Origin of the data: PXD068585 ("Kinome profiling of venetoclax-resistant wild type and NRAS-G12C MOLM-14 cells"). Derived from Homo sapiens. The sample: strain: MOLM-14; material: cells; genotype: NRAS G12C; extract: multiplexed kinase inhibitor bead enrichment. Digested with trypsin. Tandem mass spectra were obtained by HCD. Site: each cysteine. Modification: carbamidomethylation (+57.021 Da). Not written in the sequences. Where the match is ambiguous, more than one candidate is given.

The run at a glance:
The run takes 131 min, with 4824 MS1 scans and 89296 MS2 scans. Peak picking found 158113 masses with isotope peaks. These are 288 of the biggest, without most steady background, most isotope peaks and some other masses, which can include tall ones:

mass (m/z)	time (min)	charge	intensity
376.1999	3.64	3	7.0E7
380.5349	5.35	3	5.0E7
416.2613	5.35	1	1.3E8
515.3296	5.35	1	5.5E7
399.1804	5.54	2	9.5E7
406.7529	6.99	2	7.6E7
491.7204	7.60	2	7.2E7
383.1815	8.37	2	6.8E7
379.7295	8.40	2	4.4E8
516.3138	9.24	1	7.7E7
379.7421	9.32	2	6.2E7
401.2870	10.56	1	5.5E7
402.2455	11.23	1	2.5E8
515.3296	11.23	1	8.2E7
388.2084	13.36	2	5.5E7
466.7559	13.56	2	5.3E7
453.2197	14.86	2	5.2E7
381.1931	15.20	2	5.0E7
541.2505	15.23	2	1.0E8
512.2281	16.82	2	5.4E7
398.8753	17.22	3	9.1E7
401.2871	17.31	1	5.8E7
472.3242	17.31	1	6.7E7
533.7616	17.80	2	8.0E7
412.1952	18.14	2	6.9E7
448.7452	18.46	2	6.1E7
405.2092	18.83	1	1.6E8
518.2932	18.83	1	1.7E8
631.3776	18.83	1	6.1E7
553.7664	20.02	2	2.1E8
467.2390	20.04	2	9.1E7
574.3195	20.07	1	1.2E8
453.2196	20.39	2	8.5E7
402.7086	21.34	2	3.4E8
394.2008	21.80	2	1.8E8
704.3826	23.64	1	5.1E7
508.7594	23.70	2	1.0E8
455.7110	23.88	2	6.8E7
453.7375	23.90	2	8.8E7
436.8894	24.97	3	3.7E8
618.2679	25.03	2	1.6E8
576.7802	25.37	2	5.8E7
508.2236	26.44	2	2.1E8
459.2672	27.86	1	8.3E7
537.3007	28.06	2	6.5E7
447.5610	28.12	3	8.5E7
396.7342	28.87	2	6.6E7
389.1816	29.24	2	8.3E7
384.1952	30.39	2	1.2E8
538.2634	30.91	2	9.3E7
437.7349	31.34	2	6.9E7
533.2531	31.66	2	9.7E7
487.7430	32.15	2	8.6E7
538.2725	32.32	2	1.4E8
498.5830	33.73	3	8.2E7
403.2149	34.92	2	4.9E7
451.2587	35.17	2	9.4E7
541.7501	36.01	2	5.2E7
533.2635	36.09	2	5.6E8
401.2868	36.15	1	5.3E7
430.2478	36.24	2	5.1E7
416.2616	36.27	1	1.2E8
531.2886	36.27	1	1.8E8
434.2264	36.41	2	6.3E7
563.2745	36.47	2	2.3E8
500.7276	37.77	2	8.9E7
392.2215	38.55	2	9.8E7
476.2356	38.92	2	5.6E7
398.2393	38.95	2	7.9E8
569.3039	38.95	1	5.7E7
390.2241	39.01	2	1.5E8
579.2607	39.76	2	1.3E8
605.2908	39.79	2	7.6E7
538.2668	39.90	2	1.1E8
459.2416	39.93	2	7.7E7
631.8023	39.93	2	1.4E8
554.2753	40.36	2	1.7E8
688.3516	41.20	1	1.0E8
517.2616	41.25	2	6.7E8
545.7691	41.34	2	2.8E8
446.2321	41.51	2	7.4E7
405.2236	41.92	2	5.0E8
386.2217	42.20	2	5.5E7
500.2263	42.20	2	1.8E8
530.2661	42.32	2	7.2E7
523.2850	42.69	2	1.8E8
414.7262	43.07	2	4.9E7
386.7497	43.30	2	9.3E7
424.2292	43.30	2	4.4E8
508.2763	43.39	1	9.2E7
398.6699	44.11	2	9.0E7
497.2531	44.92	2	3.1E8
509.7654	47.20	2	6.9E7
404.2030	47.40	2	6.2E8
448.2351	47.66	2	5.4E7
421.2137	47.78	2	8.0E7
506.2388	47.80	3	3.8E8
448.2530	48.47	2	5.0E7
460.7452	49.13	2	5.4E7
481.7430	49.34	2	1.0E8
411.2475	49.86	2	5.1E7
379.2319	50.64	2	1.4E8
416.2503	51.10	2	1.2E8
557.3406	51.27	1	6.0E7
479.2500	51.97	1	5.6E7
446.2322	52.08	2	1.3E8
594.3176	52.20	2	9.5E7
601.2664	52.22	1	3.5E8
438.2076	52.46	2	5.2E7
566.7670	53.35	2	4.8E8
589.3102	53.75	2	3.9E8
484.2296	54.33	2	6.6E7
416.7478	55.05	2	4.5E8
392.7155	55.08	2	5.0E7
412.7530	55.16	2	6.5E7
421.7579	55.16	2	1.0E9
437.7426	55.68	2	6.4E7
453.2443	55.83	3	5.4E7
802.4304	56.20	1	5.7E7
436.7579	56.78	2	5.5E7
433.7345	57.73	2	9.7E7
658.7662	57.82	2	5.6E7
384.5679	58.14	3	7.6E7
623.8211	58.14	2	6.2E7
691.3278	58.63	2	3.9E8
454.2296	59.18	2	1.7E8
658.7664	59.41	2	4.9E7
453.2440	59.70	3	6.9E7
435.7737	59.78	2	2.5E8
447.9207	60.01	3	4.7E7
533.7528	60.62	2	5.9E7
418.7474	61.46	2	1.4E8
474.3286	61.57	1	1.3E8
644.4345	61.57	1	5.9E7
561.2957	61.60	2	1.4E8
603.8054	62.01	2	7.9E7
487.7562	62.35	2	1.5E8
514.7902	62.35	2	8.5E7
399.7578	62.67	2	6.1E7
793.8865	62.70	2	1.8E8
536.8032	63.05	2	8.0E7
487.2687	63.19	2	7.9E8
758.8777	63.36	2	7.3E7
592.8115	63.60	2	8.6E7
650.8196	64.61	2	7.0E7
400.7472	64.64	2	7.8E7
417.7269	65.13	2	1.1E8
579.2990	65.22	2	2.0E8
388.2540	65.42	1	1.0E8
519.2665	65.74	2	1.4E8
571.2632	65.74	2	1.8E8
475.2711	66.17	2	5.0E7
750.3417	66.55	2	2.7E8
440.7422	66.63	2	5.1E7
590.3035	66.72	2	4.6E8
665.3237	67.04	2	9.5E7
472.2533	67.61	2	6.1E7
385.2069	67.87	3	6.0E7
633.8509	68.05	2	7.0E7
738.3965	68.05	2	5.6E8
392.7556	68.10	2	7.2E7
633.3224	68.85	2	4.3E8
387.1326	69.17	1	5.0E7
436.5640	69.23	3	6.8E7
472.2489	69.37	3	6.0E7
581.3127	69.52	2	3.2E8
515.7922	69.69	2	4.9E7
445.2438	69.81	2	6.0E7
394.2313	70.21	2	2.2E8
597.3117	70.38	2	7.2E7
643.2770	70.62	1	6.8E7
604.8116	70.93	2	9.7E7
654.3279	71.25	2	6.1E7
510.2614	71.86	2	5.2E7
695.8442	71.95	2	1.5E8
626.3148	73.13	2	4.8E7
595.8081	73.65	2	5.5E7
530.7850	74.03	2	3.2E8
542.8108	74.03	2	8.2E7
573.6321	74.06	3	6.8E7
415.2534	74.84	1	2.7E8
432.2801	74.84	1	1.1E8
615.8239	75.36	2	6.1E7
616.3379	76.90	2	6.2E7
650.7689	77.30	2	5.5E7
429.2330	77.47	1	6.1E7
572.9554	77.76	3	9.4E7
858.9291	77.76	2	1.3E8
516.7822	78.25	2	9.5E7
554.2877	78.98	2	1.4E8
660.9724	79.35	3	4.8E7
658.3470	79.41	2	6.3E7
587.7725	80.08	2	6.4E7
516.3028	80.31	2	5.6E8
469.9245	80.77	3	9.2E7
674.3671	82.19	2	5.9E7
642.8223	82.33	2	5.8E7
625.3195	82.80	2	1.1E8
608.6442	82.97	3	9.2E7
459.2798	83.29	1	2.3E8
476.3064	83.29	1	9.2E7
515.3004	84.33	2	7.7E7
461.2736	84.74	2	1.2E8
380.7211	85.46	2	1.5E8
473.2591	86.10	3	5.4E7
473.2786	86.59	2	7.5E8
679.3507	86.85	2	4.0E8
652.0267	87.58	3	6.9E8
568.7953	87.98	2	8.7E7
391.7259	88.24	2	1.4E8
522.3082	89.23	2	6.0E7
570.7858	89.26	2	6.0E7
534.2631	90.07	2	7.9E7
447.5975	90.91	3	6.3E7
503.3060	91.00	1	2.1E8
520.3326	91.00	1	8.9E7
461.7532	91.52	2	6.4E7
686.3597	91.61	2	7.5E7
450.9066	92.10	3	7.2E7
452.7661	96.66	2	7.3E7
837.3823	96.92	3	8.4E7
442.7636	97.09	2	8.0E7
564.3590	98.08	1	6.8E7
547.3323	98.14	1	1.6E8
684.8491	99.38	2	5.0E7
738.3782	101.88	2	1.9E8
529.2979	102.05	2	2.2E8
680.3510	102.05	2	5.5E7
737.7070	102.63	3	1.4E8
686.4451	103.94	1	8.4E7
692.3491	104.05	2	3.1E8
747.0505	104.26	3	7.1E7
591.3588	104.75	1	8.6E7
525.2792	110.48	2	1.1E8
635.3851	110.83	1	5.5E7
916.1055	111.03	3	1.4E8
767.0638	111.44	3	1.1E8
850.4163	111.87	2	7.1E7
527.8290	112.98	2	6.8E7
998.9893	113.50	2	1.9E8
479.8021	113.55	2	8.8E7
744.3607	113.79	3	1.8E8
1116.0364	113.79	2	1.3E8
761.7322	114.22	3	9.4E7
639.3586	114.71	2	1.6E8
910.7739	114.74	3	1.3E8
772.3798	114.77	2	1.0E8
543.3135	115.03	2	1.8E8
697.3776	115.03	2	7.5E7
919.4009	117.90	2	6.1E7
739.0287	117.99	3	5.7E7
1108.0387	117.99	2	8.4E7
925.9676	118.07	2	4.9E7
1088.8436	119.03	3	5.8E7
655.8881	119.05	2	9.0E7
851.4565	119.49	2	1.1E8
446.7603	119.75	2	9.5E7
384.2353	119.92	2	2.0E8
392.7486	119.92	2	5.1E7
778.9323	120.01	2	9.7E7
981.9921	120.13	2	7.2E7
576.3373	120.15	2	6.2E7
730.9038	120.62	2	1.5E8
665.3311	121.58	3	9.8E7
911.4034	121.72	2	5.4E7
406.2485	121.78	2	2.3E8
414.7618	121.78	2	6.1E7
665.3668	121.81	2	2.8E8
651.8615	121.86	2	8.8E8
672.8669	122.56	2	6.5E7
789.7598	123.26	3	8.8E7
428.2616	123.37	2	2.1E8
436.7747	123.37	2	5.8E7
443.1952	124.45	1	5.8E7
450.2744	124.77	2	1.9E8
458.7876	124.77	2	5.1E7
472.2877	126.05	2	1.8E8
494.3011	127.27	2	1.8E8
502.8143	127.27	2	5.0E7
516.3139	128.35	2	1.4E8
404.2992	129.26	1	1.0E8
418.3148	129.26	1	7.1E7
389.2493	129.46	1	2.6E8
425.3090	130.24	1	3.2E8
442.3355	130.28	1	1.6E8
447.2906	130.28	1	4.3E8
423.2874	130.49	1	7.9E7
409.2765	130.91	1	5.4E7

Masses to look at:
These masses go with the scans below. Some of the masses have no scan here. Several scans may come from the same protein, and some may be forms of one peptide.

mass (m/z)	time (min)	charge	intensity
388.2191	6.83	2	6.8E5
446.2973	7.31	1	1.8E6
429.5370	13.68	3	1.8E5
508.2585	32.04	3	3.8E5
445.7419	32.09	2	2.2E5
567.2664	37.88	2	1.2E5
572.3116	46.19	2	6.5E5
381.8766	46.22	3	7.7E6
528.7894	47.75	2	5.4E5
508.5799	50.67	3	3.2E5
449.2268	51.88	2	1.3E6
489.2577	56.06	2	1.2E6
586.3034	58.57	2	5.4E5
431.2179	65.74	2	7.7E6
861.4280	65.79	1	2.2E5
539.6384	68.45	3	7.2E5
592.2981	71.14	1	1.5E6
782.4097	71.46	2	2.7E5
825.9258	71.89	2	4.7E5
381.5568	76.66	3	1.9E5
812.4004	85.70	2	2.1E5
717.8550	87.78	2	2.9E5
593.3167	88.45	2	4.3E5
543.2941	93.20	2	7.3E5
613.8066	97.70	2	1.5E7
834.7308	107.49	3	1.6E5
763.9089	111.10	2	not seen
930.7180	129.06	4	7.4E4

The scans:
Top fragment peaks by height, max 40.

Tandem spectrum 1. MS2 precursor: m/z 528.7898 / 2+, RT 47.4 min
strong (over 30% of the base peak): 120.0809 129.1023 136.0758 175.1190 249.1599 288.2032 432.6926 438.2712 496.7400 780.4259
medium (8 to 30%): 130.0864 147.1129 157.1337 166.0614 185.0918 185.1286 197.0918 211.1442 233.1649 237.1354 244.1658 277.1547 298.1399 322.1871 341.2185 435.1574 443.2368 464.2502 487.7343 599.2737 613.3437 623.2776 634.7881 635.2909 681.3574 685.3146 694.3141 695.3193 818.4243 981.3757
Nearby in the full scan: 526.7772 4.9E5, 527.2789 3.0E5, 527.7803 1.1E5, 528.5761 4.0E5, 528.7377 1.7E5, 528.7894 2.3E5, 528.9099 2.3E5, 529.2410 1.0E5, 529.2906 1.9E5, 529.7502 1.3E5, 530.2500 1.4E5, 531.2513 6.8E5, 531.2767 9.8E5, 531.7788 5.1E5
Ions assigned: 147.11 y_1 +K | 244.17 y_2 +P | 341.22 y_3 +P | 438.27 y_4 +P | 681.36 y_6 +NE | 780.43 y_7 +V | 277.15 b_2 +YI | 129.10 y_1-H2O | 130.09 y_1-NH3 | 249.16 a_2 | 136.08 Imm-Y
Possible sequences:
1) YIVNEPPPK: near certain

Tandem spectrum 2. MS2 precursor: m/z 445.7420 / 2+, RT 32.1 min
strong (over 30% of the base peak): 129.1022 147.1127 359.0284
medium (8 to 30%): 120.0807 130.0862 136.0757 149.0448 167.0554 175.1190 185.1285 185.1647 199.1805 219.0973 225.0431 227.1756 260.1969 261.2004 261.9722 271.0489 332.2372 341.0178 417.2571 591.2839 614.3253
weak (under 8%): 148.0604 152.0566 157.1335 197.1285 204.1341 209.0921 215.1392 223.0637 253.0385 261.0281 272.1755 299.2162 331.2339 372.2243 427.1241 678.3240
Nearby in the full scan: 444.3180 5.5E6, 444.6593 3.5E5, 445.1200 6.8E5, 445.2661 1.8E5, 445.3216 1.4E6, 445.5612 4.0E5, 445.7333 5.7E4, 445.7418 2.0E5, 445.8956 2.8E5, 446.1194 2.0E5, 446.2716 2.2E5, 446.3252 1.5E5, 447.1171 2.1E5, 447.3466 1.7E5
Ions assigned: 175.12 y_1 +R | 678.32 y_6 | 614.33 y_6-CH4SO | 185.16 a_2
Possible sequences:
1) LVEM[+15.9949]AVGR: toss-up

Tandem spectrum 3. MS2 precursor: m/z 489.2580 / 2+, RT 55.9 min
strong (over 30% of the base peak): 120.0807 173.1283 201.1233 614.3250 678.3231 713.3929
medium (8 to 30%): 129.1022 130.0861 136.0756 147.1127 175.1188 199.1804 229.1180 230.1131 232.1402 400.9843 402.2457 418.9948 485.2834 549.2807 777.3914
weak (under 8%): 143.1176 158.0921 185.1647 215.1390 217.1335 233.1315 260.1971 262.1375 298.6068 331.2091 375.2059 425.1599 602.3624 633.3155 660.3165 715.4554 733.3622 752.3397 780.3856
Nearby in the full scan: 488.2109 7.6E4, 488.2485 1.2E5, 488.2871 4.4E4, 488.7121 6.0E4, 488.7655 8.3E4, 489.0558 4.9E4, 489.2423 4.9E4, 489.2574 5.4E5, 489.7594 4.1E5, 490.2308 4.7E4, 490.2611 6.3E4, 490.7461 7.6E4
Ions assigned: 175.12 y_1 +R | 232.14 y_2 +G | 331.21 y_3 +V | 402.25 y_4 +A | 549.28 y_5 +M[+15.9949] | 678.32 y_6 +E | 777.39 y_7 +V | 201.12 b_2 +SL | 158.09 y_1-NH3 | 485.28 y_5-CH4SO | 614.33 y_6-CH4SO | 660.32 y_6-H2O | 713.39 y_7-CH4SO | 173.13 a_2 | 229.12 int(VE)
Possible sequences:
1) SLVEM[+15.9949]AVGR: near certain

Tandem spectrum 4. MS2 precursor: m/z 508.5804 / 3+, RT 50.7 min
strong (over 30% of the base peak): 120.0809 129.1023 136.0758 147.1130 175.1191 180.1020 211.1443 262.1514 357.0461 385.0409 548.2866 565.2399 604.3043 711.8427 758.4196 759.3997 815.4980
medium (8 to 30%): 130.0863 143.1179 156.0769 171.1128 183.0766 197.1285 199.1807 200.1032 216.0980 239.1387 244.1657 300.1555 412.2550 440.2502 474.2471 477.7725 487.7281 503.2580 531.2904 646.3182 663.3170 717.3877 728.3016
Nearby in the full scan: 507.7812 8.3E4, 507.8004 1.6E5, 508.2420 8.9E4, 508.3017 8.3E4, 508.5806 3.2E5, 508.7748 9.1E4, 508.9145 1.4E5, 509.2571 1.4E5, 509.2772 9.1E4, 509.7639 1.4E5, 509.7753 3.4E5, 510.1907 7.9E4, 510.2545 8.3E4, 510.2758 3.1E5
Ions assigned: 175.12 y_1 +R | 262.15 y_2 +S | 565.24 y_5 +GMD | 728.30 y_6 +Y | 663.32 y_12(2+) | 711.84 y_13(2+) +P | 171.11 a_2 | 136.08 Imm-Y
Possible sequences:
1) TPGRPLSSYGMDSR: very likely

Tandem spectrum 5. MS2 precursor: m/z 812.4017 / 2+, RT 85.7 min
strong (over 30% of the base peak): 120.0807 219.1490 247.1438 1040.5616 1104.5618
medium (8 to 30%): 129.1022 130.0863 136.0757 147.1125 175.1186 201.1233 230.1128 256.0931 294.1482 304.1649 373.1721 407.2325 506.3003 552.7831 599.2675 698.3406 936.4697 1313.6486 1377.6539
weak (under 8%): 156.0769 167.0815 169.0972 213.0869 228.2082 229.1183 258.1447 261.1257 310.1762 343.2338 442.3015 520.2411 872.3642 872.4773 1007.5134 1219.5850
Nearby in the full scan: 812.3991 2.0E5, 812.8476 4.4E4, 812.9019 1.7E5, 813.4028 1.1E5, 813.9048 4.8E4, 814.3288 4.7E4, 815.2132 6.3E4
Ions assigned: 147.11 y_1 +K | 294.15 y_2 +M[+15.9949] | 407.23 y_3 +L | 506.30 y_4 +V | 936.47 y_8 | 1007.51 y_9 +A | 1104.56 y_10 +P | 552.78 y_10(2+) | 1219.59 y_11 +D | 1377.65 y_13 +GT | 247.14 b_2 +FV | 304.16 b_3 +G | 520.24 b_5 +TD | 129.10 y_1-H2O | 130.09 y_1-NH3 | 343.23 y_3-CH4SO | 442.30 y_4-CH4SO | 872.48 y_8-CH4SO | 1040.56 y_10-CH4SO | 1313.65 y_13-CH4SO | 219.15 a_2 | 169.10 int(PA) | 201.12 int(EV-CO) | 213.09 int(DP) | 229.12 int(EV) | 258.14 int(VGT) | 261.13 int(LM[+15.9949]) | 373.17 int(VGTD) | 599.27 int(PASDEV) | 120.08 Imm-F
Possible sequences:
1) FVGTDPASDEVVLM[+15.9949]K: near certain

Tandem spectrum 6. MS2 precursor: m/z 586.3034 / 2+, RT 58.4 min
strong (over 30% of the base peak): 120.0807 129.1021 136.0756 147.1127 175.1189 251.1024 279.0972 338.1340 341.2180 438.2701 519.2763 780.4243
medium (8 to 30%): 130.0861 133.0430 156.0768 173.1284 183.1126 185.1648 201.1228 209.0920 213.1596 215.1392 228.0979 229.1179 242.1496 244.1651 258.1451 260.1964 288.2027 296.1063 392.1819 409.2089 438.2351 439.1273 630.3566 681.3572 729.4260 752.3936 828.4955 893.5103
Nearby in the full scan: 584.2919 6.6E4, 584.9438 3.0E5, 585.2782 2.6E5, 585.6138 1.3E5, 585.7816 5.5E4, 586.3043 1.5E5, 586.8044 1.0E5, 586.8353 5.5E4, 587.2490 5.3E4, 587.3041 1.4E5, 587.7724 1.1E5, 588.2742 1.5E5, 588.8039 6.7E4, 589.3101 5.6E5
Relative to scan 1, the neutral mass is about 115.03 Da heavier. Recurring here: that scan's y_1, y_2, y_3, y_4, y_6 and y_7. Shifted by that mass: that scan's b_2 to 392.18 (b_3 here).
Ions assigned: 147.11 y_1 +K | 244.17 y_2 +P | 341.22 y_3 +P | 438.27 y_4 +P | 681.36 y_6 +NE | 780.42 y_7 +V | 893.51 y_8 +I | 279.10 b_2 +DY | 392.18 b_3 +I | 129.10 y_1-H2O | 130.09 y_1-NH3 | 251.10 a_2 | 185.16 int(IV-CO) | 213.16 int(IV) | 136.08 Imm-Y
Possible sequences:
1) DYIVNEPPPK: near certain

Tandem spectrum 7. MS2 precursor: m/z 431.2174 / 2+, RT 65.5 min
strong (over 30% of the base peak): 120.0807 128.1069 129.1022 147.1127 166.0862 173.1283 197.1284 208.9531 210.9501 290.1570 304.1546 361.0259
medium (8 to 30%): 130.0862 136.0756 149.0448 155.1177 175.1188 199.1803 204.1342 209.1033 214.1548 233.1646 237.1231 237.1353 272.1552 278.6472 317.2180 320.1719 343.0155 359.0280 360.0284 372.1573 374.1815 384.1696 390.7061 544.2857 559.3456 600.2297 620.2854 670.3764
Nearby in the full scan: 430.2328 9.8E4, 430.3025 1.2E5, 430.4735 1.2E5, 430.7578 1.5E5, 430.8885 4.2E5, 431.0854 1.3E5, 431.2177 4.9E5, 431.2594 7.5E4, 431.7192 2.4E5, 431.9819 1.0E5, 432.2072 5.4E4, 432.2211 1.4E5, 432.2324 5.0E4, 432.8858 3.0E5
Ions assigned: 166.09 y_1 +F | 237.12 y_2 +A | 374.18 y_3 +H | 620.29 y_5 +M[+15.9949]V | 372.16 b_3-NH3 | 304.15 b_5-H2O(2+) | 214.15 a_2 | 384.17 int(M[+15.9949]VH) | 120.08 Imm-F
Possible sequences:
1) QLM[+15.9949]VHAF: near certain

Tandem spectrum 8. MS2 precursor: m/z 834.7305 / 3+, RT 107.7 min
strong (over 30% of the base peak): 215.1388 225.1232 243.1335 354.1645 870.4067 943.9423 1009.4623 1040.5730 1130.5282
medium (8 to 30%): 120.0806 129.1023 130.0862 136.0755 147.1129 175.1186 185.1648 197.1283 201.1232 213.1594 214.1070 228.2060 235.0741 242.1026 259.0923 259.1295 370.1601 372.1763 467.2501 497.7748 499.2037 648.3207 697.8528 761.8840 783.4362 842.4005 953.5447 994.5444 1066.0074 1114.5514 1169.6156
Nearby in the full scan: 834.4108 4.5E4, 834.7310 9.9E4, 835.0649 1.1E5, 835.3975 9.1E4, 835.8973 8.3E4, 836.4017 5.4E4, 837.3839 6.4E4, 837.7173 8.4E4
Ions assigned: 175.12 y_1 +R | 994.54 y_9 | 497.77 y_9(2+) | 648.32 y_12(2+) +EGD | 697.85 y_13(2+) +V | 761.88 y_14(2+) +Q | 870.41 y_16(2+) +GC | 943.94 y_17(2+) +F | 1009.46 y_18(2+) +M | 1066.01 y_19(2+) +L | 1130.53 y_20(2+) +E | 243.13 b_2 +EL | 372.18 b_3 +E | 225.12 b_2-H2O | 354.16 b_3-H2O | 467.25 b_4-H2O | 215.14 a_2 | 120.08 Imm-F
Possible sequences:
1) ELELMFGCQVEGDAAETPPRPR: very likely

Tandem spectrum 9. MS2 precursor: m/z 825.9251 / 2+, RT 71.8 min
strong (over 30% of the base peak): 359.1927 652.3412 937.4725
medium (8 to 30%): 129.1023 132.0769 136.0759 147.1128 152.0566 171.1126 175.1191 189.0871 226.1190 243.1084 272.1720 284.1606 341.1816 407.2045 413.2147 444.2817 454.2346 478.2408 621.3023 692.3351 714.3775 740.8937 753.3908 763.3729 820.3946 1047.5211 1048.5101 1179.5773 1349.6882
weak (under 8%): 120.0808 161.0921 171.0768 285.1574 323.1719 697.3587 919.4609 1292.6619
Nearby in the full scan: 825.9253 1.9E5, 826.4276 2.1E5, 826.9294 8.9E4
Ions assigned: 652.34 y_7 | 753.39 y_8 +T | 937.47 y_10 +PS | 1179.58 y_12 +NQ | 1292.66 y_13 +L | 1349.69 y_14 +G | 189.09 b_2 +ST | 359.19 b_4 +IG | 714.38 b_7 +LNQ | 919.46 y_10-H2O | 1047.52 y_11-H2O | 1048.51 y_11-NH3 | 171.08 b_2-H2O | 284.16 b_3-H2O | 341.18 b_4-H2O | 697.36 b_7-NH3 | 161.09 a_2 | 171.11 int(IG) | 226.12 int(QP) | 243.11 int(NQ) | 285.16 int(GLN) | 407.20 int(PTHA) | 413.21 int(GLNQ) | 478.24 int(PTHAA) | 621.30 int(PSTPTH)
Possible sequences:
1) STIGLNQPSTPTHAAGV: near certain

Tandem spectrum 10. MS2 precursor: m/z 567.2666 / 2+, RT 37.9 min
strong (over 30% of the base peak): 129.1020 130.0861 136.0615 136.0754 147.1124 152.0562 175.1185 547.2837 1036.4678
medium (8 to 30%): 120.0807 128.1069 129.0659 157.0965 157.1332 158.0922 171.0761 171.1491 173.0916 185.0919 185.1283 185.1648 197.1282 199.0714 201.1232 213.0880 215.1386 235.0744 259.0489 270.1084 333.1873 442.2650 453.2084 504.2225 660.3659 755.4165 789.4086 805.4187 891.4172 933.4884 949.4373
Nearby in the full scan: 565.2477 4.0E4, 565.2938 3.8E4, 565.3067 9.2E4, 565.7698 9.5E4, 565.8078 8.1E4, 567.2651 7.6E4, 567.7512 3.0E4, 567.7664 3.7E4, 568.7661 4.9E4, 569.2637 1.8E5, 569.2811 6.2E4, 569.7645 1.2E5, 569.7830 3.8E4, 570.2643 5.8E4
Ions assigned: 175.12 y_1 +R | 333.19 y_3 +GT | 547.28 y_5 +VD | 660.37 y_6 +I | 789.41 y_7 +E | 949.44 y_8 +C | 1036.47 y_9 +S | 185.09 b_2 +PS | 158.09 y_1-NH3 | 157.10 a_2
Possible sequences:
1) PSCEIVDGTR: near certain

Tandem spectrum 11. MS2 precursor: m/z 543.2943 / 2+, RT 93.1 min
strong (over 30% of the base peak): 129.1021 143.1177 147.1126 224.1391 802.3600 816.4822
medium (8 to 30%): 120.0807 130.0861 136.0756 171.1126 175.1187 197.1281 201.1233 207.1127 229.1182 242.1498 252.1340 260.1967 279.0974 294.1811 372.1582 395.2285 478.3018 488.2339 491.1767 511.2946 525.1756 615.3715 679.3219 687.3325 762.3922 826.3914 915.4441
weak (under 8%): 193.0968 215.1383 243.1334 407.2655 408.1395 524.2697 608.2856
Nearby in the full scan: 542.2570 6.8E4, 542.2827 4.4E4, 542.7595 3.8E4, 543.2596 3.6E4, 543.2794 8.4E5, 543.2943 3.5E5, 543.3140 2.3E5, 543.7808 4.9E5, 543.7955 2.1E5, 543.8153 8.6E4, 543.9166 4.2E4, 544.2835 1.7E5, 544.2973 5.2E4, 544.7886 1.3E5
Ions assigned: 147.11 y_1 +K | 260.20 y_2 +I | 407.27 y_3 +F | 478.30 y_4 +A | 372.16 b_3 +[-17.0265]-QLM[+15.9949] | 608.29 b_5 +VH | 679.32 b_6 +A | 826.39 b_7 +F | 129.10 y_1-H2O | 130.09 y_1-NH3 | 207.11 b_2-H2O | 762.39 b_7-CH4SO | 197.13 a_2 | 511.29 precursor-CH4SO(2+) | 120.08 Imm-F
Possible sequences:
1) [-17.0265]-QLM[+15.9949]VHAFIK: near certain
Probably co-isolated: GLIDYETFK/2 at m/z 543.28, with 171.11 b_2 | 294.18 y_2 | 395.23 y_3 | 524.27 y_4 | 687.33 y_5 | 802.36 y_6 | 915.44 y_7

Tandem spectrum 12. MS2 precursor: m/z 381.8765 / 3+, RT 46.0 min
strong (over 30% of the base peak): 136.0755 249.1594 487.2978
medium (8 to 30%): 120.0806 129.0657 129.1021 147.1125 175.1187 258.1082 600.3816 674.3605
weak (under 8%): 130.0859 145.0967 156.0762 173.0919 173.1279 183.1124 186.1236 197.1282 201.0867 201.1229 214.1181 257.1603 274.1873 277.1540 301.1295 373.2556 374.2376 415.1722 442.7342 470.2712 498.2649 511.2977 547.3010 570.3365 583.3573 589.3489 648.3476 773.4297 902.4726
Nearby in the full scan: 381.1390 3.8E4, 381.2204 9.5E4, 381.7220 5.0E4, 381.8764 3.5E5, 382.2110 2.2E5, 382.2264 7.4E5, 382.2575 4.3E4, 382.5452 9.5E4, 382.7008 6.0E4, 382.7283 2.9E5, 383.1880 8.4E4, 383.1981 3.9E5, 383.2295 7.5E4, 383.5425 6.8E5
Ions assigned: 147.11 y_1 +K | 374.24 y_3 +NL | 511.30 y_4 +H | 674.36 y_5 +Y | 773.43 y_6 +V | 902.47 y_7 +E | 129.10 y_1-H2O | 130.09 y_1-NH3 | 442.73 y_7-H2O(2+) | 258.11 int(GAE) | 415.17 int(YHN) | 136.08 Imm-Y
Possible sequences:
1) IGAEVYHNLK: near certain

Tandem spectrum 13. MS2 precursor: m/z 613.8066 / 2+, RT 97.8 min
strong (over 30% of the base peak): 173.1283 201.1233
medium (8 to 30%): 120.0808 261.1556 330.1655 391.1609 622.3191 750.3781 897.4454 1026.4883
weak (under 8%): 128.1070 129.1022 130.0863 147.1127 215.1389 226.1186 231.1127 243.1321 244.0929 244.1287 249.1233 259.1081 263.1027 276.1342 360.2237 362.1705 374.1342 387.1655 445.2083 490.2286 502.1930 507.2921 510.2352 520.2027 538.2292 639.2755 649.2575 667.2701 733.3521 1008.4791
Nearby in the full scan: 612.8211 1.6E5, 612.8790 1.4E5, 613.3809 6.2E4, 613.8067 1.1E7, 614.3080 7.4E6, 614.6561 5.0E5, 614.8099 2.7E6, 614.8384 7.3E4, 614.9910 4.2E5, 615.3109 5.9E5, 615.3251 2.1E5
Ions assigned: 147.11 y_1 +K | 261.16 y_2 +N | 360.22 y_3 +V | 507.29 y_4 +F | 622.32 y_5 +D | 750.38 y_6 +Q | 897.45 y_7 +F | 1026.49 y_8 +E | 201.12 b_2 +SL | 330.17 b_3 +E | 129.10 y_1-H2O | 130.09 y_1-NH3 | 244.13 y_2-NH3 | 733.35 y_6-NH3 | 1008.48 y_8-H2O | 173.13 a_2 | 215.14 int(LE-CO) | 243.13 int(LE) | 244.09 int(QD) | 263.10 int(DF) | 276.13 int(FQ) | 362.17 int(DFV) | 391.16 int(FQD) | 490.23 int(QDFV) | 520.20 int(EFQD) | 538.23 int(FQDF) | 120.08 Imm-F
Possible sequences:
1) SLEFQDFVNK: near certain

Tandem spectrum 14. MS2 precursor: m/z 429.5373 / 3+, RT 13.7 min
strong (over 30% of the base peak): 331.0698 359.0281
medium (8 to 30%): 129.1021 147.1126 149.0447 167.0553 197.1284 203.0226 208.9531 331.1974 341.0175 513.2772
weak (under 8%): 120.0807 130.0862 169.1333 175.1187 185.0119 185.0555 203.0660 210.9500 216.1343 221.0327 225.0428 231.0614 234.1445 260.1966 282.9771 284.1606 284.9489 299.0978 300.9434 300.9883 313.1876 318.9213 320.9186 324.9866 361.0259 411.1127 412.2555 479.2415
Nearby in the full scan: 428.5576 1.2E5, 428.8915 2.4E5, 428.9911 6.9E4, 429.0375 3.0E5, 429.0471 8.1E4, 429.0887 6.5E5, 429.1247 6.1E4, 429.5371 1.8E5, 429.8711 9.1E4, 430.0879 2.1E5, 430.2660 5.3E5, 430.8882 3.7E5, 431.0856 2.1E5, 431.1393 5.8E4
Ions assigned: 175.12 y_1 +R | 513.28 y_5 | 479.24 y_9(2+) | 231.06 b_2 +DD | 203.07 a_2
Possible sequences:
1) DDVDNSKPGPSR: toss-up

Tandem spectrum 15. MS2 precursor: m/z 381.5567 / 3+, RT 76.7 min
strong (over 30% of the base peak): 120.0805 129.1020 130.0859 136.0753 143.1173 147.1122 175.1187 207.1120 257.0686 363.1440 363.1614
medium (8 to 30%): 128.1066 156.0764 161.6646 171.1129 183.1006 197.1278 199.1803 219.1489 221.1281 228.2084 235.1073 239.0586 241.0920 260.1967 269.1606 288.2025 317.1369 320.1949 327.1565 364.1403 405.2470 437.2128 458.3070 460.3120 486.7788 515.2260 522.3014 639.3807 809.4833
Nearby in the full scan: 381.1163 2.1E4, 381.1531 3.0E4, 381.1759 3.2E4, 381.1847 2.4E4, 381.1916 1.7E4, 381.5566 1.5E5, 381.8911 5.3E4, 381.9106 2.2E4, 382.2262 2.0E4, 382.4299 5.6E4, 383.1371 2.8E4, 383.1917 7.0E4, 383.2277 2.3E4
Ions assigned: 147.11 y_1 +K | 260.20 y_2 +L | 639.38 y_5 +HEL | 320.19 y_5(2+) | 809.48 y_7 +GL | 405.25 y_7(2+) | 486.78 y_8(2+) +Y | 522.30 y_9(2+) +A | 171.11 b_2 +VA | 129.10 y_1-H2O | 130.09 y_1-NH3 | 143.12 a_2 | 437.21 int(GLHE) | 136.08 Imm-Y
Possible sequences:
1) VAYGLHELLK: near certain

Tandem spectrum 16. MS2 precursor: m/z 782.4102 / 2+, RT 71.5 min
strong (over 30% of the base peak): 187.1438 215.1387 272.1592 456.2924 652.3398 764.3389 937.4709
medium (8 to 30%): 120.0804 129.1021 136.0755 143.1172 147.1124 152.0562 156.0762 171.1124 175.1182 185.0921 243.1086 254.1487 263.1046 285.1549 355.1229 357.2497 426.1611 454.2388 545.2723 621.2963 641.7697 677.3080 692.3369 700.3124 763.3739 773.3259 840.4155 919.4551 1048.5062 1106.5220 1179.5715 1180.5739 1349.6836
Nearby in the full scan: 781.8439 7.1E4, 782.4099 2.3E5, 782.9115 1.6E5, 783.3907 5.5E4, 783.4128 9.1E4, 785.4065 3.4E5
Against scan 9, this peptide measures about 87.03 Da lighter. Shared peaks include scan 9's y_7, y_10, y_12 and y_14. Shifted by that mass: scan 9's b_4 to 272.16 (b_3 here).
Ions assigned: 454.24 y_5 | 652.34 y_7 +PT | 840.42 y_9 +ST | 937.47 y_10 +P | 1179.57 y_12 +NQ | 1349.68 y_14 +GL | 215.14 b_2 +TI | 272.16 b_3 +G | 919.46 y_10-H2O | 1048.51 y_11-NH3 | 254.15 b_3-H2O | 187.14 a_2 | 143.12 int(IG-CO) | 171.11 int(IG) | 185.09 int(PS) | 243.11 int(NQ) | 285.15 int(GLN) | 621.30 int(PSTPTH) | 1180.57 y_12+i
Possible sequences:
1) TIGLNQPSTPTHAAGV: very likely

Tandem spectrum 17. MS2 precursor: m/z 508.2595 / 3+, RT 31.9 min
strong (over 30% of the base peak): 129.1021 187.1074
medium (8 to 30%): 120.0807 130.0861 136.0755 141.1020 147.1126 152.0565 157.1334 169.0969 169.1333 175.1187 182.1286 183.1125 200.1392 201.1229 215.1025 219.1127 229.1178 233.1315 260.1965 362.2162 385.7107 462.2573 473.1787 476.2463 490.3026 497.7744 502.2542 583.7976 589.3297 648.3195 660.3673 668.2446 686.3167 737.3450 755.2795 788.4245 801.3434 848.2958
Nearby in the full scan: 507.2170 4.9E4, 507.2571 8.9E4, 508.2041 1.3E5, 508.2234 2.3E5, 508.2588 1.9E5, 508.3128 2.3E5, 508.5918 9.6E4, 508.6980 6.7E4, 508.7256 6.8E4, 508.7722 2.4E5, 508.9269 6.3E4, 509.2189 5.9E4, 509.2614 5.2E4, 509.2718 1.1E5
Against scan 8, the neutral mass is about 979.41 Da lighter. Recurring here: scan 8's y_1, y_9(2+) and y_12(2+).
Ions assigned: 175.12 y_1 +R | 362.22 y_6(2+) | 462.26 y_8(2+) +AE | 497.77 y_9(2+) +A | 583.80 y_11(2+) +GD | 648.32 y_12(2+) +E | 200.14 a_2 | 502.25 precursor-H2O(3+)
Possible sequences:
1) QVEGDAAETPPRPR: very likely

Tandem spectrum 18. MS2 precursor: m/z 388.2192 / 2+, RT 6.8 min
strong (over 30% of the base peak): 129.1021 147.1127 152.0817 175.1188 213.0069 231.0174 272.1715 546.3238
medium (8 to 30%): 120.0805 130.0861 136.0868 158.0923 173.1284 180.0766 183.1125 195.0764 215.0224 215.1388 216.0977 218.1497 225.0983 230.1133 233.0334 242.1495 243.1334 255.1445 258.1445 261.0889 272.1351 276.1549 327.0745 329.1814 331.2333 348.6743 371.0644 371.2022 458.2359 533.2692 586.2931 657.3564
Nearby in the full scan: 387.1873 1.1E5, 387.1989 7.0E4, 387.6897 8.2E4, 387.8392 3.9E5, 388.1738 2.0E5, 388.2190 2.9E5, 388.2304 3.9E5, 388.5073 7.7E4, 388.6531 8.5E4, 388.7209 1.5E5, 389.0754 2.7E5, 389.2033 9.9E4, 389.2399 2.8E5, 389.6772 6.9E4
Ions assigned: 147.11 y_1 +K | 218.15 y_2 +A | 331.23 y_3 +L | 546.32 y_5 +SQ | 230.11 b_2 +TQ | 129.10 y_1-H2O | 130.09 y_1-NH3 | 657.36 y_6-NH3 | 329.18 y_6-NH3(2+)
Possible sequences:
1) TQSQLAK: very likely

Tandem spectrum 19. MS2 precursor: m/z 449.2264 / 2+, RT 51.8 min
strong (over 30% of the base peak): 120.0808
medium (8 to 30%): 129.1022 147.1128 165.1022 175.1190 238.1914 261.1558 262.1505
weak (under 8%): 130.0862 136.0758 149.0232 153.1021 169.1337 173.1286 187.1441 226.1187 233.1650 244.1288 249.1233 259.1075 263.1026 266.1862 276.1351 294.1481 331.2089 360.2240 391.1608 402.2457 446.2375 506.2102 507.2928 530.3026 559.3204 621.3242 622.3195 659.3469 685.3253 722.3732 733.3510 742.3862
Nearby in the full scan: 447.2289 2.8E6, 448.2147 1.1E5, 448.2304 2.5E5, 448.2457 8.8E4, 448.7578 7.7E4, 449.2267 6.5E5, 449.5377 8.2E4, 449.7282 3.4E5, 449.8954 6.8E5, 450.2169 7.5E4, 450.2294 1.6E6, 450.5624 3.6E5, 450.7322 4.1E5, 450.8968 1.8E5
Compared with scan 13, the neutral mass is about 329.16 Da lighter. The peaks in common include scan 13's y_1, y_2, y_3, y_4 and y_5.
Ions assigned: 147.11 y_1 +K | 261.16 y_2 +N | 360.22 y_3 +V | 507.29 y_4 +F | 622.32 y_5 +D | 276.14 b_2 +FQ | 391.16 b_3 +D | 129.10 y_1-H2O | 130.09 y_1-NH3 | 244.13 y_2-NH3 | 733.35 y_6-NH3 | 259.11 b_2-NH3 | 263.10 int(DF) | 120.08 Imm-F
Possible sequences:
1) FQDFVNK: near certain

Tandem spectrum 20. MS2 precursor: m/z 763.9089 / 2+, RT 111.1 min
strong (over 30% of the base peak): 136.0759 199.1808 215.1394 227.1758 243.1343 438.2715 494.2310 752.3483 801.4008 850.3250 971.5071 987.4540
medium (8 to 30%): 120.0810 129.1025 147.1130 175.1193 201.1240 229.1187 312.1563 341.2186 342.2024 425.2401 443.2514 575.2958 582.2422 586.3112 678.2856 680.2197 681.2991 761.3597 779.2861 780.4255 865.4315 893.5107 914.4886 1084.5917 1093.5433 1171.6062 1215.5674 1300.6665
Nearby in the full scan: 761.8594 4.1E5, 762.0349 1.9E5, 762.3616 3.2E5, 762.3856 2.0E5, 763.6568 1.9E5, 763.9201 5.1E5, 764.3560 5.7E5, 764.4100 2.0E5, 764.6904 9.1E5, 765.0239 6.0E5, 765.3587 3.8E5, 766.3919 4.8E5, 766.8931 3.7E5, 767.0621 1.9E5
Relative to scan 6, this peptide measures about 355.21 Da heavier. The peaks in common include scan 6's y_1, y_3, y_4, y_7 and y_8.
Ions assigned: 147.11 y_1 +K | 341.22 y_3 +PP | 438.27 y_4 +P | 780.43 y_7 +VNE | 893.51 y_8 +I | 1171.61 y_10 +DY | 243.13 b_2 +EL | 129.10 y_1-H2O | 215.14 a_2 | 342.20 int(LLD) | 136.08 Imm-Y
Possible sequences:
1) ELLDYIVNEPPPK: near certain

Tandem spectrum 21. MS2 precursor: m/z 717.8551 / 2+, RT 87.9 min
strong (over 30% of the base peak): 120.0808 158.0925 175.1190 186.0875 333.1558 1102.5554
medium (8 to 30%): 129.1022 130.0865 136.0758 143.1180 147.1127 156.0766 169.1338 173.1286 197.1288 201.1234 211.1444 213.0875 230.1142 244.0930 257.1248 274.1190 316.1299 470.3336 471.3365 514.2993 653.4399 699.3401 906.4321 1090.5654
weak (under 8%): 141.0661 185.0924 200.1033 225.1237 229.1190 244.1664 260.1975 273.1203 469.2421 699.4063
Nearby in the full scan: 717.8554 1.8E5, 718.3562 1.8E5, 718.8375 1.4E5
Ions assigned: 156.08 y_1 +H | 257.12 y_2 +T | 906.43 y_8 | 1102.56 y_10 +PV | 186.09 b_2 +NA | 333.16 b_3 +F | 316.13 b_3-NH3 | 158.09 a_2 | 169.13 int(PV-CO) | 197.13 int(PV) | 273.12 int(SGQ) | 469.24 int(PVSGQ) | 120.08 Imm-F | 136.08 Imm-Y
Possible sequences:
1) NAFPVSGQLYTTH: likely

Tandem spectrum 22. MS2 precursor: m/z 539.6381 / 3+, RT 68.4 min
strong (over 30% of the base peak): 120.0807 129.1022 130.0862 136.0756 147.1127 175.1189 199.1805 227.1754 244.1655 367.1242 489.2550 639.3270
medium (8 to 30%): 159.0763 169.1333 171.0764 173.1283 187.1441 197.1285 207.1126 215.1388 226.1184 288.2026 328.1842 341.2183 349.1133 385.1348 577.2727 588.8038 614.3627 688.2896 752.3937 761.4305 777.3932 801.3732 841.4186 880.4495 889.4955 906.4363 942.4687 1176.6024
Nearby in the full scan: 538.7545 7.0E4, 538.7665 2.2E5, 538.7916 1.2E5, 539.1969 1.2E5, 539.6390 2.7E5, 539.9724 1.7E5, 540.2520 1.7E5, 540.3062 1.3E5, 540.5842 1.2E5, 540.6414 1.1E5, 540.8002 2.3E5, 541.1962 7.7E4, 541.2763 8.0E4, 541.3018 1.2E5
Ions assigned: 147.11 y_1 +K | 244.17 y_2 +P | 614.36 y_5 +NQK | 761.43 y_6 +F | 889.50 y_7 +Q | 1176.60 y_10 +GTE | 588.80 y_10(2+) | 639.33 y_11(2+) +T | 227.18 b_2 +LL | 129.10 y_1-H2O | 130.09 y_1-NH3 | 199.18 a_2 | 159.08 int(TG) | 187.14 int(IT-CO) | 197.13 int(IT-H2O) | 215.14 int(IT) | 120.08 Imm-F
Possible sequences:
1) LLITGTEQFNQKPK: near certain

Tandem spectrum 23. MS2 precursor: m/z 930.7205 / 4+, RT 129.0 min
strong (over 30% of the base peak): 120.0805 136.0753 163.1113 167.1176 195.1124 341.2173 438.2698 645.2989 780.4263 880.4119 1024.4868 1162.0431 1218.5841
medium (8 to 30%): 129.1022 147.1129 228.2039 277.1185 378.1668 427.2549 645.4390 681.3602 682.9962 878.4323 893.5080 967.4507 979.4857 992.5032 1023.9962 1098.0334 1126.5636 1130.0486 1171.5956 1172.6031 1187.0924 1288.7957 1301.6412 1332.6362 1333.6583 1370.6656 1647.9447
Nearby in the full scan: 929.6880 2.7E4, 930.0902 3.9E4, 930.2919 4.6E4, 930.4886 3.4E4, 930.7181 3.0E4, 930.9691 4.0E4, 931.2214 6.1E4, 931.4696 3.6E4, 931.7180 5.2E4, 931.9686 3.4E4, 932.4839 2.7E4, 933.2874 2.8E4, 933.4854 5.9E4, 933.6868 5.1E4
Compared with scan 20, this peptide measures about 2193.05 Da heavier. Shared peaks include that scan's y_1, y_3, y_4, y_7, y_8 and y_10.
Ions assigned: 147.11 y_1 +K | 341.22 y_3 +PP | 438.27 y_4 +P | 681.36 y_6 +NE | 780.43 y_7 +V | 893.51 y_8 +I | 1171.60 y_10 +DY | 967.45 b_18(2+) | 645.30 b_18(3+) | 1024.00 b_19(2+) +I | 683.00 b_19(3+) | 1162.04 b_21(2+) +FE | 1218.58 b_22(2+) +L | 1332.64 b_24(2+) +LD | 129.10 y_1-H2O | 167.12 int(PP-CO) | 195.11 int(PP) | 277.12 int(FE) | 120.08 Imm-F | 136.08 Imm-Y | 1172.60 y_10+i
Possible sequences:
1) TPGRPLSSYGM[+15.9949]DSRPPM[+15.9949]AIFELLDYIVNEPPPK: very likely

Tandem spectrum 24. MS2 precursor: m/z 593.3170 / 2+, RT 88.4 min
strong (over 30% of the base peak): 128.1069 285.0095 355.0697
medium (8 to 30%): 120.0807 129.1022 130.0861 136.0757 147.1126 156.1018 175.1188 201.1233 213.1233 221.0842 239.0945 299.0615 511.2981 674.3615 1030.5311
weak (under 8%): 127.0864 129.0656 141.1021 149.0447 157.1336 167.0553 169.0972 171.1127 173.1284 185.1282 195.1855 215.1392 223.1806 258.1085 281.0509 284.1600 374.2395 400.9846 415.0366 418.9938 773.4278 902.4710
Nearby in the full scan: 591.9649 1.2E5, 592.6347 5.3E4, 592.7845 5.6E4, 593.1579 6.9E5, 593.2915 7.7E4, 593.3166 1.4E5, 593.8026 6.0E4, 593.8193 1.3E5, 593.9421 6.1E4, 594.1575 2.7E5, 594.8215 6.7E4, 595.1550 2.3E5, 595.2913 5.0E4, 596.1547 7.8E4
Against scan 12, this peptide measures about 42.01 Da heavier. The peaks in common include that scan's y_1, y_3, y_4, y_5, y_6 and y_7.
Ions assigned: 147.11 y_1 +K | 374.24 y_3 +NL | 511.30 y_4 +H | 674.36 y_5 +Y | 773.43 y_6 +V | 902.47 y_7 +E | 1030.53 y_9 +GA | 156.10 b_1 +[+42.0106]-I | 213.12 b_2 +G | 284.16 b_3 +A | 129.10 y_1-H2O | 130.09 y_1-NH3 | 128.11 a_1 | 185.13 a_2 | 258.11 int(GAE) | 136.08 Imm-Y
Possible sequences:
1) [+42.0106]-IGAEVYHNLK: very likely

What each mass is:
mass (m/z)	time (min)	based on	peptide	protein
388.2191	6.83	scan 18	TQSQLAK	GCDH
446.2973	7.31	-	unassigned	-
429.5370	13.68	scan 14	DDVDNSKPGPSR (uncertain)	GBF1, if the peptide is right
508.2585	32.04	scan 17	QVEGDAAETPPRPR	MAP2K1
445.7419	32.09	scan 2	LVEM[+15.9949]AVGR (only a guess)	MAP2K1, if the peptide is right
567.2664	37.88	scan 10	PSCEIVDGTR	GBF1
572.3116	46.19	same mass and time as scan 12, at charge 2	IGAEVYHNLK	ENO1
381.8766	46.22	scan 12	IGAEVYHNLK	ENO1
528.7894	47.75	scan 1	YIVNEPPPK	MAP2K1 (or a close relative)
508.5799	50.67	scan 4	TPGRPLSSYGMDSR	MAP2K1
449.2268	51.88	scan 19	FQDFVNK	MAP2K1
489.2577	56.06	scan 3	SLVEM[+15.9949]AVGR	MAP2K1
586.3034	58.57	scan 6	DYIVNEPPPK	MAP2K1 (or a close relative)
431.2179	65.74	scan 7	QLM[+15.9949]VHAF	MAP2K1
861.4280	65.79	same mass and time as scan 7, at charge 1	QLM[+15.9949]VHAF	MAP2K1
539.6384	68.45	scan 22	LLITGTEQFNQKPK	GBF1
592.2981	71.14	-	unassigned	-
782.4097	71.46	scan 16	TIGLNQPSTPTHAAGV	MAP2K1
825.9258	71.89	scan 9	STIGLNQPSTPTHAAGV	MAP2K1
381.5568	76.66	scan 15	VAYGLHELLK	GBF1
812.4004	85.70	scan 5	FVGTDPASDEVVLM[+15.9949]K	GBF1
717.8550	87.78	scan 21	NAFPVSGQLYTTH (uncertain)	GBF1, if the peptide is right
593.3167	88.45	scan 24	[+42.0106]-IGAEVYHNLK	ENO1
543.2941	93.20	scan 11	[-17.0265]-QLM[+15.9949]VHAFIK	MAP2K1
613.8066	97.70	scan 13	SLEFQDFVNK	MAP2K1
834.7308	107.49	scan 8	ELELMFGCQVEGDAAETPPRPR	MAP2K1
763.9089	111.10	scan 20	ELLDYIVNEPPPK	MAP2K1 (or a close relative)
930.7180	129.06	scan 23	TPGRPLSSYGM[+15.9949]DSRPPM[+15.9949]AIFELLDYIVNEPPPK	MAP2K1

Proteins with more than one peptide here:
- Scans 1, 3, 4, 6, 7, 8, 9, 11, 13, 16, 17, 19, 20 and 23: 14 peptides of Dual specificity mitogen-activated protein kinase kinase 1 (MAP2K1, Q02750). These scans cover residues 252-260, 270-324, 331-340, 354-362 and 377-393 of its 393 residues. 3 of the peptides could also come from a close relative. Scan 2 may belong here too.
- Scans 5, 10, 15 and 22: 4 peptides of Golgi-specific brefeldin A-resistance guanine nucleotide exchange factor 1 (GBF1, Q92538). These scans cover residues 121-135, 612-621, 703-716 and 1243-1252 of its 1860 residues. Scans 14 and 21 may belong here too.